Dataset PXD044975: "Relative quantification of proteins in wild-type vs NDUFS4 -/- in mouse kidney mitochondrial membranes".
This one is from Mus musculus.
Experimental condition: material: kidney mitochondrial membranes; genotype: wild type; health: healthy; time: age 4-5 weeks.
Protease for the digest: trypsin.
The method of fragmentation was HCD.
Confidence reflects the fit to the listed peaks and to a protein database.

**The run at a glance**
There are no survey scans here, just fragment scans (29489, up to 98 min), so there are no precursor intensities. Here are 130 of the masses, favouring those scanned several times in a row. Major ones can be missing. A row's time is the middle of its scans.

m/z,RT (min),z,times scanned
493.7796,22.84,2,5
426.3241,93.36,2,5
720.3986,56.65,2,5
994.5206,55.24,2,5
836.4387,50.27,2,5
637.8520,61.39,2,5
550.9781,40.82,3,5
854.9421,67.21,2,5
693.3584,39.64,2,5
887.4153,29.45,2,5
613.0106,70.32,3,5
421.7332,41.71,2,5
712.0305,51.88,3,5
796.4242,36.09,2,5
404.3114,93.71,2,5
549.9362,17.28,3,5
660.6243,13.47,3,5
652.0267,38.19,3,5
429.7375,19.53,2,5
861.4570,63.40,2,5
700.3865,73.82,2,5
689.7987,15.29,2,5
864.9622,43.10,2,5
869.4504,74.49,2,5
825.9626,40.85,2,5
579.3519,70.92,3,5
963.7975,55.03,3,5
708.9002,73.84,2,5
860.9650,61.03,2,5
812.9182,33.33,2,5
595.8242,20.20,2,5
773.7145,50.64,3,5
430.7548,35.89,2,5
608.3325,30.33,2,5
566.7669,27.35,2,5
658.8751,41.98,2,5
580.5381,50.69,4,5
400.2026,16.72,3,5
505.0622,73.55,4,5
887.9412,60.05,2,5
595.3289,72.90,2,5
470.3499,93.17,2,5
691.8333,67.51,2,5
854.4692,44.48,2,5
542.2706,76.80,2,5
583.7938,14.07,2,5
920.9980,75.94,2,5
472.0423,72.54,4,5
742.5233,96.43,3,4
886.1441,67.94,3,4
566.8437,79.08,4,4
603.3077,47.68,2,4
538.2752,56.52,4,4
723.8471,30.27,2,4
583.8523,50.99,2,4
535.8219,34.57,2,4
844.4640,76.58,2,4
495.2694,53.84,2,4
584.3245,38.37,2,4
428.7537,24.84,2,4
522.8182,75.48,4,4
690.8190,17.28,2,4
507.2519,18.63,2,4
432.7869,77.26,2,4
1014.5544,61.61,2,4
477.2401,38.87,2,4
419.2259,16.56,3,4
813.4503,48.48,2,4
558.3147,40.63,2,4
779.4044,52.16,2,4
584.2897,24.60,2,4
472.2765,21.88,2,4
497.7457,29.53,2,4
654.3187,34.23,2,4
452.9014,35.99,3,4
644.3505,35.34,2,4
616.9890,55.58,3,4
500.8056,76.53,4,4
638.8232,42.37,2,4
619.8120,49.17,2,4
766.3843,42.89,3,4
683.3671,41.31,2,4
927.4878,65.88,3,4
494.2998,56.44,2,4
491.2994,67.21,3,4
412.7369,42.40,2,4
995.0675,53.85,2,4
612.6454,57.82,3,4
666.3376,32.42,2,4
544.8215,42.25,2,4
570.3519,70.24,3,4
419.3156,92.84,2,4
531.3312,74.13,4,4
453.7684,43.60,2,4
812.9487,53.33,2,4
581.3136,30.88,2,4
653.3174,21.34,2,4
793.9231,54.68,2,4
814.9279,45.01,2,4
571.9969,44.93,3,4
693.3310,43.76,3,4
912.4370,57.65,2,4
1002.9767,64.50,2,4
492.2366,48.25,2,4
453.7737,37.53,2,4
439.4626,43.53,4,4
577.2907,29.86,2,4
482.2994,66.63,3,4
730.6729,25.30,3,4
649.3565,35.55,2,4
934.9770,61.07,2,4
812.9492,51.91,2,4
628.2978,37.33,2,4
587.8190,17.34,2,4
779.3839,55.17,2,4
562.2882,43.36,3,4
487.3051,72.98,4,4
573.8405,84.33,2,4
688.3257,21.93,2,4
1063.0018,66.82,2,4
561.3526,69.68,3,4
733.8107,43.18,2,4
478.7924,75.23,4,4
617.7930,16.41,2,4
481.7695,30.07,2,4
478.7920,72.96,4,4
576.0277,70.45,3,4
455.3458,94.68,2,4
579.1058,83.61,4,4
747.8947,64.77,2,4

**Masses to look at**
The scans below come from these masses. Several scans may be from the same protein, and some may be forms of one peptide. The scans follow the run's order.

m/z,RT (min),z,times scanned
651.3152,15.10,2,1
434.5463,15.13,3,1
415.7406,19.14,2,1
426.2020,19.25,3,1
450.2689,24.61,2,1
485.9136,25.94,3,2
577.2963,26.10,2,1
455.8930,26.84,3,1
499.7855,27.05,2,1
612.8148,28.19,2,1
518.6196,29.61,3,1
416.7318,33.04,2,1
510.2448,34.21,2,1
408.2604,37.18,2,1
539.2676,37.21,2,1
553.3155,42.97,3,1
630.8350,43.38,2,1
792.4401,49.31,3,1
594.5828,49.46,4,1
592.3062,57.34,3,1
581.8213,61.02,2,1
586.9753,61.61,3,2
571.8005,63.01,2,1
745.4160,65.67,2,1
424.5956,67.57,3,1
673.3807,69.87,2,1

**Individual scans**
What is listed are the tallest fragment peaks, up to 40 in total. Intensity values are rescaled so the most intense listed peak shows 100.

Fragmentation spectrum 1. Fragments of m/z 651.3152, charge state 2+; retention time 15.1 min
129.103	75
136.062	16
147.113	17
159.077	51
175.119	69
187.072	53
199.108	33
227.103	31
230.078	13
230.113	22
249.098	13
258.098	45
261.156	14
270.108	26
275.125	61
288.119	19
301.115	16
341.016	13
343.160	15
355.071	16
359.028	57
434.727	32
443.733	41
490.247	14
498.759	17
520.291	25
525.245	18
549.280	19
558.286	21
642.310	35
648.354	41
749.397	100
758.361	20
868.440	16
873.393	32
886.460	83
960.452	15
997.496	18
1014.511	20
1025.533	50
Peak identities:
175.119,y1
520.291,y4
648.354,y5
749.397,y6
886.460,y7
443.733,y7^2+
1014.511,y8
558.286,y9^2+
187.072,b2
288.119,b3
868.440,y7-H2O
434.727,y7-H2O^2+
997.496,y8-NH3
498.759,y8-H2O^2+
549.280,y9-H2O^2+
270.108,b3-H2O
159.077,a2
642.310,parent-H2O^2+
230.113,TQ internal
Sequences that fit: {"DATQHTQTLMR": "99%"}
Protein: Peroxisomal acyl-coenzyme A oxidase 2 (Acox2, Q9QXD1)

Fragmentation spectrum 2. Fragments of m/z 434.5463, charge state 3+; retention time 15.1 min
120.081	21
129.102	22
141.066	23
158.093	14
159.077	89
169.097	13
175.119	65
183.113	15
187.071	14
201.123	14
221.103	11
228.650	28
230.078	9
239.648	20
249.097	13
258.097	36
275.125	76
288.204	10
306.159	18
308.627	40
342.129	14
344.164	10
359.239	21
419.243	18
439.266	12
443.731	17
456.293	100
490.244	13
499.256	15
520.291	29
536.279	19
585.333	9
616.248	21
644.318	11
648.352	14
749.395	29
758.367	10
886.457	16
The same neutral mass as scan 1, at another charge and at about the same time. Shared peaks include scan 1's b2, y1, y4, y5, y6, y7 and y7^2+.
Peak identities:
175.119,y1
306.159,y2
419.243,y3
520.291,y4
648.352,y5
749.395,y6
886.457,y7
443.731,y7^2+
187.071,b2
158.093,y1-NH3
159.077,a2
Sequences that fit: {"DATQHTQTLMR": "99%"}
Protein: Peroxisomal acyl-coenzyme A oxidase 2 (Acox2, Q9QXD1)
Probably co-isolated: HHPEDVEPALR (3+), giving b2 275.125, y2 288.204, y3 359.239, y4 456.293, y5 585.333, b5 616.248

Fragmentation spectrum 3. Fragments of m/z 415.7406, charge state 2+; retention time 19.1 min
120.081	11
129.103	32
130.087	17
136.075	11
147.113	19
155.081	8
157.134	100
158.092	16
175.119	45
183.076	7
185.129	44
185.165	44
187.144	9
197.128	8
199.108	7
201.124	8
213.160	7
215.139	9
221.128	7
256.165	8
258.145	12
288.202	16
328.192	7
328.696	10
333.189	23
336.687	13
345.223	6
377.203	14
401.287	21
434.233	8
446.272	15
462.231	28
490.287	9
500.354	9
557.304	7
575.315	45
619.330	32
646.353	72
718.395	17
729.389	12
Peak identities:
175.119,y1
333.189,y3
462.231,y4
575.315,y5
646.353,y6
185.129,b2
256.165,b3
158.092,y1-NH3
557.304,y5-H2O
157.134,a2
Sequences that fit: {"ALALESAR": "99%"}
Protein: Short-chain specific acyl-CoA dehydrogenase, mitochondrial (Acads, Q07417)

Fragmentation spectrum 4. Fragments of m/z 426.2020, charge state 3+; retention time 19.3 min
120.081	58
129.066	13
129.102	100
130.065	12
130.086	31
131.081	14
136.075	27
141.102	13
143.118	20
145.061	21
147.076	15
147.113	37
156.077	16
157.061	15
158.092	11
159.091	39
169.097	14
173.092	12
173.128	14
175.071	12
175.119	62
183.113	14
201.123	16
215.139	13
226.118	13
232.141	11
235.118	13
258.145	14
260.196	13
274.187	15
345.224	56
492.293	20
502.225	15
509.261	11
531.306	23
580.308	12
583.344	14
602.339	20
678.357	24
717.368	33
Peak identities:
175.119,y1
274.187,y2
345.224,y3
531.306,y4
602.339,y5
717.368,y6
509.261,y9^2+
145.061,b2
158.092,y1-NH3
159.091,immonium W
Sequences that fit: {"SGDGDKDAWAVR": "99%"}
Protein: Aspartate aminotransferase, mitochondrial (Got2, P05202)

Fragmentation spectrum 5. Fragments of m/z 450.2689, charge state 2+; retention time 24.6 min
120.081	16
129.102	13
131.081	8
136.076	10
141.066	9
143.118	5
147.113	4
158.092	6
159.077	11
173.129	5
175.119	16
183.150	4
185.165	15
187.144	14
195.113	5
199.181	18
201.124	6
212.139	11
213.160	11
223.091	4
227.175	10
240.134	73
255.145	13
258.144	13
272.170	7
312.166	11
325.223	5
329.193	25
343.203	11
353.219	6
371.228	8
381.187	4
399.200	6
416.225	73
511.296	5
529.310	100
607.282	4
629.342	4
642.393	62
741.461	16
Peak identities:
175.119,y1
272.170,y2
329.193,y3
416.225,y4
529.310,y5
642.393,y6
741.461,y7
159.077,b2
258.144,b3
371.228,b4
158.092,y1-NH3
255.145,y2-NH3
312.166,y3-NH3
399.200,y4-NH3
511.296,y5-H2O
141.066,b2-H2O
240.134,b3-H2O
353.219,b4-H2O
131.081,a2
173.129,TV-CO internal
185.165,VL-CO internal
199.181,LL-CO internal
201.124,TV internal
213.160,VL internal
227.175,LL internal
Sequences that fit: {"GTVLLSGPR": "99%"}
Protein: Large ribosomal subunit protein eL18 (Rpl18, P35980)

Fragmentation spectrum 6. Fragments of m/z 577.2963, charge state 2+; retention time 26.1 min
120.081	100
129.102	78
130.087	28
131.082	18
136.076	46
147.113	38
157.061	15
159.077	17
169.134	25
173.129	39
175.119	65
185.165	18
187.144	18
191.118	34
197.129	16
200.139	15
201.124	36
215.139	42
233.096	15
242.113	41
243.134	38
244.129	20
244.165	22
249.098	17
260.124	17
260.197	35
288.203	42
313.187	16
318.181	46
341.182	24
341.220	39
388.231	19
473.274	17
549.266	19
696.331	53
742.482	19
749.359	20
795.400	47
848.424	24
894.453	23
Peak identities:
175.119,y1
549.266,y5
696.331,y6
795.400,y7
159.077,b2
260.124,b3
242.113,b3-H2O
341.182,b4-H2O
131.082,a2
318.181,VFA internal
120.081,immonium F
Sequences that fit: {"SATVVFASTDR": "99%"}
Protein: Short-chain specific acyl-CoA dehydrogenase, mitochondrial (Acads, Q07417)

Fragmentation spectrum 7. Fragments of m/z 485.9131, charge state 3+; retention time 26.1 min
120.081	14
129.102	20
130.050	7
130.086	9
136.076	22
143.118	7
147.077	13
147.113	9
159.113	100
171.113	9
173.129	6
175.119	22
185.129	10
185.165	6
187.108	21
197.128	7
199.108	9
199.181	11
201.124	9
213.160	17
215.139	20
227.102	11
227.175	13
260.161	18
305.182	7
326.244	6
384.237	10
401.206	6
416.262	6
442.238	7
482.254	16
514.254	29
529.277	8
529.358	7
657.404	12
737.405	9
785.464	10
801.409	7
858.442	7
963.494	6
Peak identities:
175.119,y1
801.409,y6
401.206,y6^2+
514.254,y8^2+
187.108,b2
737.405,y6-CH4SO
482.254,y8-CH4SO^2+
159.113,a2
Sequences that fit: {"SVELPETHQM(ox)LR": "50%"}
Protein: Short-chain specific acyl-CoA dehydrogenase, mitochondrial (Acads, Q07417), if the peptide is right

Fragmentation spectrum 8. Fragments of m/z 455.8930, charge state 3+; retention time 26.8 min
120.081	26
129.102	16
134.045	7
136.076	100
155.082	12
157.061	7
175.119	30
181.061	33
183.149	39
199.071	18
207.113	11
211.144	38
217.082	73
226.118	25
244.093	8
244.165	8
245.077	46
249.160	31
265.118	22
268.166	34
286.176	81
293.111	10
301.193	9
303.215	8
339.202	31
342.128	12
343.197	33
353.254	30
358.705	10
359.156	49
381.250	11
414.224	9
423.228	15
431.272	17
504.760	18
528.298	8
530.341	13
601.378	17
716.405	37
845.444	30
Peak identities:
175.119,y1
303.215,y2
431.272,y3
530.341,y4
601.378,y5
301.193,y5^2+
716.405,y6
358.705,y6^2+
845.444,y7
423.228,y7^2+
504.760,y8^2+
245.077,b2
414.224,y7-H2O^2+
217.082,a2
265.118,YE-CO internal
293.111,YE internal
136.076,immonium Y
Sequences that fit: {"DELYEDAVQKR": "99%"}
Protein: Peroxisomal acyl-coenzyme A oxidase 2 (Acox2, Q9QXD1)

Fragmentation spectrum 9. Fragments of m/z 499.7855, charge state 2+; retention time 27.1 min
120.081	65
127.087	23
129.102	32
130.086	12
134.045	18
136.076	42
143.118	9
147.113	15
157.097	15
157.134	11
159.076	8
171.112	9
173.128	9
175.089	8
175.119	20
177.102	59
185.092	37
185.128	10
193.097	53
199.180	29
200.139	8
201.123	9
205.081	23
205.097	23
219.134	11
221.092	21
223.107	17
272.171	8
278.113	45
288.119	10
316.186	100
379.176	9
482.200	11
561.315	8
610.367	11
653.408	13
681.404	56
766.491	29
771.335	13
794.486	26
Peak identities:
134.045,y1
205.081,y2
201.123,b2
610.367,b6
681.404,b7
794.486,b8
173.128,a2
653.408,a7
766.491,a8
Sequences that fit: {"SLRPGVAIAD": "99%"}
Protein: Homogentisate 1,2-dioxygenase (Hgd, O09173)

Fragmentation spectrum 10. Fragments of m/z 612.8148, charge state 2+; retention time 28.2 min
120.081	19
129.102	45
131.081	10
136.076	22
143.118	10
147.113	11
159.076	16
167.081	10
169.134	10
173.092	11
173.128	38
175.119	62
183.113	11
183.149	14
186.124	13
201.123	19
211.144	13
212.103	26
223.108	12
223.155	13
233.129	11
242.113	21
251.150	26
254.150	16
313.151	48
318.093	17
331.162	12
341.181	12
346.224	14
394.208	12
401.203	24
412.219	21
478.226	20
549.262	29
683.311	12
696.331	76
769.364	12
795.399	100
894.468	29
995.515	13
Against scan 6, the neutral mass is about 71.04 Da heavier. Recurring here: scan 6's y1, y5, y6 and y7. Shifted by that mass: that scan's b3 to 331.162 (b4 here).
Peak identities:
175.119,y1
478.226,y4
549.262,y5
696.331,y6
795.399,y7
894.468,y8
995.515,y9
159.076,b2
331.162,b4
212.103,b3-H2O
313.151,b4-H2O
412.219,b5-H2O
131.081,a2
173.092,AT internal
173.128,TV-CO internal
183.113,TV-H2O internal
201.123,TV internal
120.081,immonium F
Sequences that fit: {"ASATVVFASTDR": "99%"}
Protein: Short-chain specific acyl-CoA dehydrogenase, mitochondrial (Acads, Q07417)

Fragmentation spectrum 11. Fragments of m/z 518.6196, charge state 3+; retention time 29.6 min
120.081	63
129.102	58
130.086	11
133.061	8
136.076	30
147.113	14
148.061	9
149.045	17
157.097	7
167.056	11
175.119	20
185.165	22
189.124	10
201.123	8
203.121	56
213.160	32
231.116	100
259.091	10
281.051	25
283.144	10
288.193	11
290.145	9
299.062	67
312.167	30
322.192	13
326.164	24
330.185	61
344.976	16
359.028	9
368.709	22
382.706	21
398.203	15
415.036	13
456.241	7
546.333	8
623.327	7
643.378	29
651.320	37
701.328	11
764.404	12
Peak identities:
147.113,y1
643.378,y6
322.192,y6^2+
651.320,b5
326.164,b5^2+
764.404,b6
382.706,b6^2+
456.241,b7^2+
129.102,y1-H2O
130.086,y1-NH3
201.123,a2
623.327,a5
398.203,PTAQ internal
120.081,immonium F
Sequences that fit: {"LDREHLFPTAQVK": "90%"}
Protein: Short-chain specific acyl-CoA dehydrogenase, mitochondrial (Acads, Q07417)

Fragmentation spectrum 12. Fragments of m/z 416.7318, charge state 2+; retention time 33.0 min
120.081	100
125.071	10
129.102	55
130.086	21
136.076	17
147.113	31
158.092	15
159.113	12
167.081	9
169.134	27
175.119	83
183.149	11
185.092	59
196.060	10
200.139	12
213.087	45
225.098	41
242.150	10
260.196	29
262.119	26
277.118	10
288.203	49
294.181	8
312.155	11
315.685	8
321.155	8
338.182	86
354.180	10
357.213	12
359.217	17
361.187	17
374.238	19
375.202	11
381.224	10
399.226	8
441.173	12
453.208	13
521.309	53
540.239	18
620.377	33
Peak identities:
147.113,y1
260.196,y2
374.238,y3
521.309,y4
620.377,y5
359.217,y6^2+
213.087,b2
312.155,b3
129.102,y1-H2O
130.086,y1-NH3
357.213,y3-NH3
185.092,a2
262.119,FN internal
361.187,VFN internal
375.202,FNL internal
120.081,immonium F
Sequences that fit: {"DPVFNLK": "99%"}
Protein: Peroxisomal acyl-coenzyme A oxidase 2 (Acox2, Q9QXD1)

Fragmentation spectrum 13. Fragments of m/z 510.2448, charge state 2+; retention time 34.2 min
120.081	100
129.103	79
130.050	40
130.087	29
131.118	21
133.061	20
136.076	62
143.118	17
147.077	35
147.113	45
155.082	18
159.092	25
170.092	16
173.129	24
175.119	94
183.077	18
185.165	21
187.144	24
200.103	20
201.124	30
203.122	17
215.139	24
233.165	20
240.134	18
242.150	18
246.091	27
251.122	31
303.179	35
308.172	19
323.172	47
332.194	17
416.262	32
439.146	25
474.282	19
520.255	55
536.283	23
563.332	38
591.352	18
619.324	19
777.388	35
Peak identities:
175.119,y1
303.179,y2
416.262,y3
563.332,y4
439.146,b4-H2O
120.081,immonium F
Sequences that fit: {"(pyro)-QDTEFIQR": "98%"}
Protein: Complex I intermediate-associated protein 30, mitochondrial (Ndufaf1, Q9CWX2) (or a close relative)

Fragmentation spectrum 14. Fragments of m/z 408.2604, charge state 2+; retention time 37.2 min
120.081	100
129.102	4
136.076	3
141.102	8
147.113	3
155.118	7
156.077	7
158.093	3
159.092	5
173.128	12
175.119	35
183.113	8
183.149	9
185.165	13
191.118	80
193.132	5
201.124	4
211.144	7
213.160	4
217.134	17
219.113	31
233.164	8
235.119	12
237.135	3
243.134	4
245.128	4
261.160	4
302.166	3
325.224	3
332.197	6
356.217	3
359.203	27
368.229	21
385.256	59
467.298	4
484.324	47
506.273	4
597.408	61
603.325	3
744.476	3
Peak identities:
175.119,y1
385.256,y3
484.324,y4
597.408,y5
744.476,y6
219.113,b2
332.197,b3
158.093,y1-NH3
368.229,y3-NH3
467.298,y4-NH3
191.118,a2
183.149,PI-CO internal
185.165,IV-CO internal
211.144,PI internal
213.160,IV internal
233.164,FI-CO internal
261.160,FI internal
120.081,immonium F
Sequences that fit: {"AFIVPIR": "99%"}
Protein: Peroxisomal acyl-coenzyme A oxidase 2 (Acox2, Q9QXD1)

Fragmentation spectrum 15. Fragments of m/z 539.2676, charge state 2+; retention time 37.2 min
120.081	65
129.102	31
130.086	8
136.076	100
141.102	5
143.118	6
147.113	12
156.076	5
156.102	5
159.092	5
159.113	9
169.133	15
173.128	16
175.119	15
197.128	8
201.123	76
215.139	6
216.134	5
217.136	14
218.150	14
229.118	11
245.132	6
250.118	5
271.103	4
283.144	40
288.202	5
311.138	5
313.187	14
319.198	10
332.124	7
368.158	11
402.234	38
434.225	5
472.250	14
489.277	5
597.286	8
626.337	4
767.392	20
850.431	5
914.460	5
Peak identities:
147.113,y1
218.150,y2
319.198,y3
434.225,y4
597.286,y5
767.392,y7
914.460,y8
311.138,b2
368.158,b3
129.102,y1-H2O
130.086,y1-NH3
201.123,y2-NH3
283.144,a2
120.081,immonium F
136.076,immonium Y
Sequences that fit: {"YFGIYDTAK": "99%"}
Protein: ADP/ATP translocase 2 (Slc25a5, P51881)

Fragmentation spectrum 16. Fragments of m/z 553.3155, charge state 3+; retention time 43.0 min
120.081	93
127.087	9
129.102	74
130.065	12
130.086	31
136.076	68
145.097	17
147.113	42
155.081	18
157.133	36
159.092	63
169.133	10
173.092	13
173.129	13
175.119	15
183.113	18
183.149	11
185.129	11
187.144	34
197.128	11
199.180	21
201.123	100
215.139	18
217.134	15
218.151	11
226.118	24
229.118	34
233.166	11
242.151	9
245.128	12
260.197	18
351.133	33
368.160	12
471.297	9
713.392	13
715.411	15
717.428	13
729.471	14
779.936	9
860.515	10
Peak identities:
147.113,y1
260.197,y2
717.428,y6
715.411,y12^2+
779.936,y13^2+
229.118,b2
129.102,y1-H2O
130.086,y1-NH3
201.123,a2
120.081,immonium F
Sequences that fit: {"VESLIQRDPVFNLK": "90%"}
Protein: Peroxisomal acyl-coenzyme A oxidase 2 (Acox2, Q9QXD1)

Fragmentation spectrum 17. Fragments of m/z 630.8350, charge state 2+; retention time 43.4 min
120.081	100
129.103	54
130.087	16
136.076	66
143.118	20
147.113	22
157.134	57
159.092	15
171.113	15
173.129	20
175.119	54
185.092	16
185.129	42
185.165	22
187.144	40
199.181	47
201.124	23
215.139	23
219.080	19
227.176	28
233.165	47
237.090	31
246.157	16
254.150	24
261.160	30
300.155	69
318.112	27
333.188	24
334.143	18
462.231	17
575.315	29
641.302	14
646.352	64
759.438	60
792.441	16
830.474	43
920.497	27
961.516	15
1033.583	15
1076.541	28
Relative to scan 3, this peptide measures about 430.19 Da heavier. Recurring here: that scan's y1, y3, y4, y5 and y6.
Peak identities:
175.119,y1
246.157,y2
333.188,y3
462.231,y4
575.315,y5
646.352,y6
759.438,y7
830.474,y8
961.516,y9
1076.541,y10
185.129,b2
300.155,b3
157.134,a2
318.112,ADM internal
Sequences that fit: {"LADMALALESAR": "99%"}
Protein: Short-chain specific acyl-CoA dehydrogenase, mitochondrial (Acads, Q07417)

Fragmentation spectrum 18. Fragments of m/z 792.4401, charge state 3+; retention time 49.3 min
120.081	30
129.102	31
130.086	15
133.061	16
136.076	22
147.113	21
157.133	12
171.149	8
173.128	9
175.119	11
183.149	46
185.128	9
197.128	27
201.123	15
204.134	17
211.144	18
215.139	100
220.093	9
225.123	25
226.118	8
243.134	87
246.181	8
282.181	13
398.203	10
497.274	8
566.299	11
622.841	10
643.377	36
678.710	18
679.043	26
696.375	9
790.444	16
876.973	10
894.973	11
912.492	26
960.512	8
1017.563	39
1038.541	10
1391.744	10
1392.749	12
Peak identities:
147.113,y1
246.181,y2
643.377,y6
790.444,y7
876.973,y15^2+
912.492,y16^2+
1017.563,y18^2+
678.710,y18^3+
243.134,b2
129.102,y1-H2O
130.086,y1-NH3
960.512,y17-NH3^2+
225.123,b2-H2O
215.139,a2
157.133,IA-CO internal
183.149,PI-CO internal
185.128,IA internal
197.128,VP internal
211.144,PI internal
282.181,PIA internal
398.203,PTAQ internal
497.274,PTAQV internal
120.081,immonium F
679.043,y18^3+ M+1
Sequences that fit: {"ELVPIAAQLDREHLFPTAQVK": "90%"}
Protein: Short-chain specific acyl-CoA dehydrogenase, mitochondrial (Acads, Q07417)

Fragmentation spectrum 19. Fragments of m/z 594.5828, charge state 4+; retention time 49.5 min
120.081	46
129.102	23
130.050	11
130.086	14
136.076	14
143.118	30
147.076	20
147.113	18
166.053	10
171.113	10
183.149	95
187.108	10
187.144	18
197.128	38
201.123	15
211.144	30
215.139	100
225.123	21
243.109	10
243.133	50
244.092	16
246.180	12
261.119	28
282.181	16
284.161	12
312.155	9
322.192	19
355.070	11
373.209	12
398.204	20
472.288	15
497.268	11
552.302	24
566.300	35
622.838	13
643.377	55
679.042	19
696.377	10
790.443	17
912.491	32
The same neutral mass as scan 18, in a different charge state and at about the same time. Recurring here: scan 18's b2, y1, y2, y6, y7 and y16^2+.
Peak identities:
147.113,y1
246.180,y2
643.377,y6
322.192,y6^2+
790.443,y7
912.491,y16^2+
243.133,b2
129.102,y1-H2O
130.086,y1-NH3
225.123,b2-H2O
215.139,a2
282.181,PIA internal
398.204,PTAQ internal
497.268,PTAQV internal
120.081,immonium F
Sequences that fit: {"ELVPIAAQLDREHLFPTAQVK": "90%"}
Protein: Short-chain specific acyl-CoA dehydrogenase, mitochondrial (Acads, Q07417)

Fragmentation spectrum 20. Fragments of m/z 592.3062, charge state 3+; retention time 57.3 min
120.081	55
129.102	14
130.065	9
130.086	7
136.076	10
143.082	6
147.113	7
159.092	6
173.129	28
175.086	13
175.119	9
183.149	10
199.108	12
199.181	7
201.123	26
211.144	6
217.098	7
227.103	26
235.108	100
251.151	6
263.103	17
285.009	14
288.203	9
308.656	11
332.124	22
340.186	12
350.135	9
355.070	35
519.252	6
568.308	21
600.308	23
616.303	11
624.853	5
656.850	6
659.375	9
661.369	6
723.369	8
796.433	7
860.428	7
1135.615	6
Peak identities:
147.113,y1
723.369,y7
860.428,y8
600.308,y11^2+
656.850,y12^2+
263.103,b2
350.135,b3
129.102,y1-H2O
130.086,y1-NH3
659.375,y7-CH4SO
796.433,y8-CH4SO
1135.615,y11-CH4SO
568.308,y11-CH4SO^2+
624.853,y12-CH4SO^2+
332.124,b3-H2O
235.108,a2
173.129,SL-CO internal
183.149,LP-CO internal
199.108,PE-CO internal
201.123,SL internal
211.144,LP internal
227.103,PE internal
251.151,LH internal
340.186,LPE internal
661.369,PELHAL internal
120.081,immonium F
Sequences that fit: {"DFSLLPELHALSTGM(ox)K": "90%"}
Protein: Peroxisomal acyl-coenzyme A oxidase 2 (Acox2, Q9QXD1)

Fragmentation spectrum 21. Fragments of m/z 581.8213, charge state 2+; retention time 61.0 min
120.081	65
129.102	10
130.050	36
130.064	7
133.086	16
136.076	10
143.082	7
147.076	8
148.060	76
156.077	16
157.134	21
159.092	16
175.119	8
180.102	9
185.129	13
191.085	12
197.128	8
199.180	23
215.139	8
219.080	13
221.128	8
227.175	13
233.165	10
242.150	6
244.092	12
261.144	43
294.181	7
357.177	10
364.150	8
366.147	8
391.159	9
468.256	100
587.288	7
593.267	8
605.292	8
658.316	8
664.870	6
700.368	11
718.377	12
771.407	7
Peak identities:
148.060,y1
261.144,y2
227.175,b2
718.377,b6
130.050,y1-H2O
700.368,b6-H2O
199.180,a2
157.134,LA-CO internal
185.129,LA internal
197.128,LT-H2O internal
215.139,LT internal
242.150,QL internal
244.092,DQ internal
357.177,DQL internal
364.150,TFD internal
391.159,FDQ internal
120.081,immonium F
Sequences that fit: {"ILTFDQLALE": "80%"}
Protein: Large ribosomal subunit protein eL18 (Rpl18, P35980), if the peptide is right

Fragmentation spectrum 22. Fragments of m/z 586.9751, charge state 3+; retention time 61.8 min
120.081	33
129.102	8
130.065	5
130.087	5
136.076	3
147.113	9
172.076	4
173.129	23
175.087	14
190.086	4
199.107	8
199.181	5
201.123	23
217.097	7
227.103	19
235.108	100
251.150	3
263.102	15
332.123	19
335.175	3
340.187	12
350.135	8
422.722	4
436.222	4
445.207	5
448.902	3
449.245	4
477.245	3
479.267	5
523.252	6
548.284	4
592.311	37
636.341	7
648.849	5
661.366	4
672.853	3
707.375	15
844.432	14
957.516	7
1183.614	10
Compared with scan 20, this peptide measures about 15.99 Da lighter. Recurring here: scan 20's b2, b3 and y1. Shifted by that mass, divided by the ion's charge: that scan's y7 to 707.375, y8 to 844.432, y11^2+ to 592.311, y12^2+ to 648.849.
Peak identities:
147.113,y1
335.175,y3
436.222,y4
523.252,y5
636.341,y6
707.375,y7
844.432,y8
422.722,y8^2+
957.516,y9
479.267,y9^2+
1183.614,y11
592.311,y11^2+
648.849,y12^2+
263.102,b2
350.135,b3
129.102,y1-H2O
130.087,y1-NH3
332.123,b3-H2O
445.207,b4-H2O
235.108,a2
173.129,SL-CO internal
199.107,PE-CO internal
201.123,SL internal
227.103,PE internal
251.150,LH internal
340.187,LPE internal
477.245,PELH internal
548.284,PELHA internal
661.366,PELHAL internal
120.081,immonium F
Sequences that fit: {"DFSLLPELHALSTGMK": "99%"}
Protein: Peroxisomal acyl-coenzyme A oxidase 2 (Acox2, Q9QXD1)

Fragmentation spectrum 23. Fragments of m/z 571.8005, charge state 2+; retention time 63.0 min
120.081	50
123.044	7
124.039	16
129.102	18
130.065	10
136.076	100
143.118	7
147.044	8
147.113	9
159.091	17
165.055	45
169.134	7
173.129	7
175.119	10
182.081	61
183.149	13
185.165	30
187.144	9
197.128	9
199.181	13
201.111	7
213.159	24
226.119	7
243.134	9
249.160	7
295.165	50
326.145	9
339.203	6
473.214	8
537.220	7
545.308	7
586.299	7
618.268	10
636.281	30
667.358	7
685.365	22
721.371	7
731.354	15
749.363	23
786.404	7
Peak identities:
182.081,y1
295.165,y2
636.281,b7
749.363,b8
326.145,b5-CH4SO
473.214,b6-CH4SO
618.268,b7-H2O
685.365,b8-CH4SO
731.354,b8-H2O
721.371,a8
185.165,VL-CO internal
213.159,VL internal
120.081,immonium F
136.076,immonium Y
Sequences that fit: {"GM(ox)GGAFVLVLY": "99%"}
Protein: ADP/ATP translocase 2 (Slc25a5, P51881) (or a close relative)

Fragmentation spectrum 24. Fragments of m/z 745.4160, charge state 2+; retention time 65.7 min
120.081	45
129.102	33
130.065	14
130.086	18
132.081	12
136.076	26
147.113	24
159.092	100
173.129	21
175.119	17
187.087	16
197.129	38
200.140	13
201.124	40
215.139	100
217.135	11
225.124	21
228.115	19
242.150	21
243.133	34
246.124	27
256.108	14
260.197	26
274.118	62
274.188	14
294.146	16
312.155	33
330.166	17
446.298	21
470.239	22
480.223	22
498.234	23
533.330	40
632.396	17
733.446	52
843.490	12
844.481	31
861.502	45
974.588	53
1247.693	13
Peak identities:
147.113,y1
260.197,y2
446.298,y4
533.330,y5
632.396,y6
733.446,y7
861.502,y8
974.588,y9
1247.693,y11
243.133,b2
330.166,b3
129.102,y1-H2O
130.086,y1-NH3
843.490,y8-H2O
844.481,y8-NH3
225.124,b2-H2O
312.155,b3-H2O
498.234,b4-H2O
215.139,a2
173.129,LS-CO internal
201.124,LS internal
242.150,LQ internal
246.124,SW-CO internal
256.108,SW-H2O internal
274.118,SW internal
159.092,immonium W
Sequences that fit: {"ELSWLQTVSSVLK": "99%"}
Protein: Solute carrier family 7 member 13 (Slc7a13, Q91WN3)

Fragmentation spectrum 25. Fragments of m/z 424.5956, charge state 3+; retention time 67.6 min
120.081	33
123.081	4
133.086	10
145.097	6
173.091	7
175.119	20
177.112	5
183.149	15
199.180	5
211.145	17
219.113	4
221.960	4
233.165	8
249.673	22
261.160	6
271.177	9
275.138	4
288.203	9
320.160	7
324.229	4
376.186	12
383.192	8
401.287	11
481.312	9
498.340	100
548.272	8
Peak identities:
175.119,y1
288.203,y2
401.287,y3
498.340,y4
249.673,y4^2+
173.091,b2
320.160,b3
548.272,b5
271.177,y2-NH3
481.312,y4-NH3
145.097,a2
183.149,LP-CO internal
211.145,LP internal
219.113,AF internal
233.165,FL-CO internal
261.160,FL internal
324.229,LLP internal
376.186,FLD internal
120.081,immonium F
Sequences that fit: {"TAFLDLLPLIR": "99%"}
Protein: Peroxisomal acyl-coenzyme A oxidase 2 (Acox2, Q9QXD1)

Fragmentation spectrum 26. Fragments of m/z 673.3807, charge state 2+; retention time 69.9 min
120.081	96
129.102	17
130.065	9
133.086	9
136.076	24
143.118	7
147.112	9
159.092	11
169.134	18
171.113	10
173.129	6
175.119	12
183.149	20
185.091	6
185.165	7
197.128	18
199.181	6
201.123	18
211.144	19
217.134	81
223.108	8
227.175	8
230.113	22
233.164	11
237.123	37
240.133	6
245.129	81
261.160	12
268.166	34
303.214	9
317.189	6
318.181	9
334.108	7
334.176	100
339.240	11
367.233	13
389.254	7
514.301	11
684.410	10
Peak identities: none
Sequences that fit: unidentified

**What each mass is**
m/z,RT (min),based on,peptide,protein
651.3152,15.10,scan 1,DATQHTQTLMR,Acox2
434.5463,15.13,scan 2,DATQHTQTLMR,Acox2
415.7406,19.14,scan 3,ALALESAR,Acads
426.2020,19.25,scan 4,SGDGDKDAWAVR,Got2
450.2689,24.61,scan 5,GTVLLSGPR,Rpl18
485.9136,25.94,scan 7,SVELPETHQM(ox)LR (only a guess),"Acads, if the peptide is right"
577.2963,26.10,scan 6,SATVVFASTDR,Acads
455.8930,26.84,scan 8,DELYEDAVQKR,Acox2
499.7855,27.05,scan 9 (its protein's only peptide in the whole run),SLRPGVAIAD,Hgd (rests on one peptide)
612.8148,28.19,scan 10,ASATVVFASTDR,Acads
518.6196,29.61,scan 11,LDREHLFPTAQVK,Acads
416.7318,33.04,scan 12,DPVFNLK,Acox2
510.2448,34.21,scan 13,(pyro)-QDTEFIQR,Ndufaf1 (or a close relative)
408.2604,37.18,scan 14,AFIVPIR,Acox2
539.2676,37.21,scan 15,YFGIYDTAK,Slc25a5
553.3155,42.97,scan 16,VESLIQRDPVFNLK,Acox2
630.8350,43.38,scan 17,LADMALALESAR,Acads
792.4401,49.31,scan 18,ELVPIAAQLDREHLFPTAQVK,Acads
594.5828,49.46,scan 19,ELVPIAAQLDREHLFPTAQVK,Acads
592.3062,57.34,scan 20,DFSLLPELHALSTGM(ox)K,Acox2
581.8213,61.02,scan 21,ILTFDQLALE (uncertain),"Rpl18, if the peptide is right"
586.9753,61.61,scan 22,DFSLLPELHALSTGMK,Acox2
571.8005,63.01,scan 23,GM(ox)GGAFVLVLY,Slc25a5 (or a close relative)
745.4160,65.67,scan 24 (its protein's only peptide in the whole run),ELSWLQTVSSVLK,Slc7a13 (rests on one peptide)
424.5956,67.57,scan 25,TAFLDLLPLIR,Acox2
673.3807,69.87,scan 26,unlabelled,-

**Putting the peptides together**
- Scans 1, 2, 8, 12, 14, 16, 20, 22 and 25: 7 peptides of Peroxisomal acyl-coenzyme A oxidase 2 (Acox2, Q9QXD1). These scans cover residues 53-66, 74-84, 219-225, 379-394, 513-523 and 607-617 of its 681 residues.
- Scans 3, 6, 10, 11, 17, 18 and 19: 6 peptides of Short-chain specific acyl-CoA dehydrogenase, mitochondrial (Acads, Q07417). These scans cover residues 52-72, 192-203 and 314-325 of its 412 residues. Scan 7 may belong here too.
- Scans 15 and 23: 2 peptides of ADP/ATP translocase 2 (Slc25a5, P51881). These scans cover residues 191-199 and 281-291 of its 298 residues. 1 of the peptides could also come from a close relative.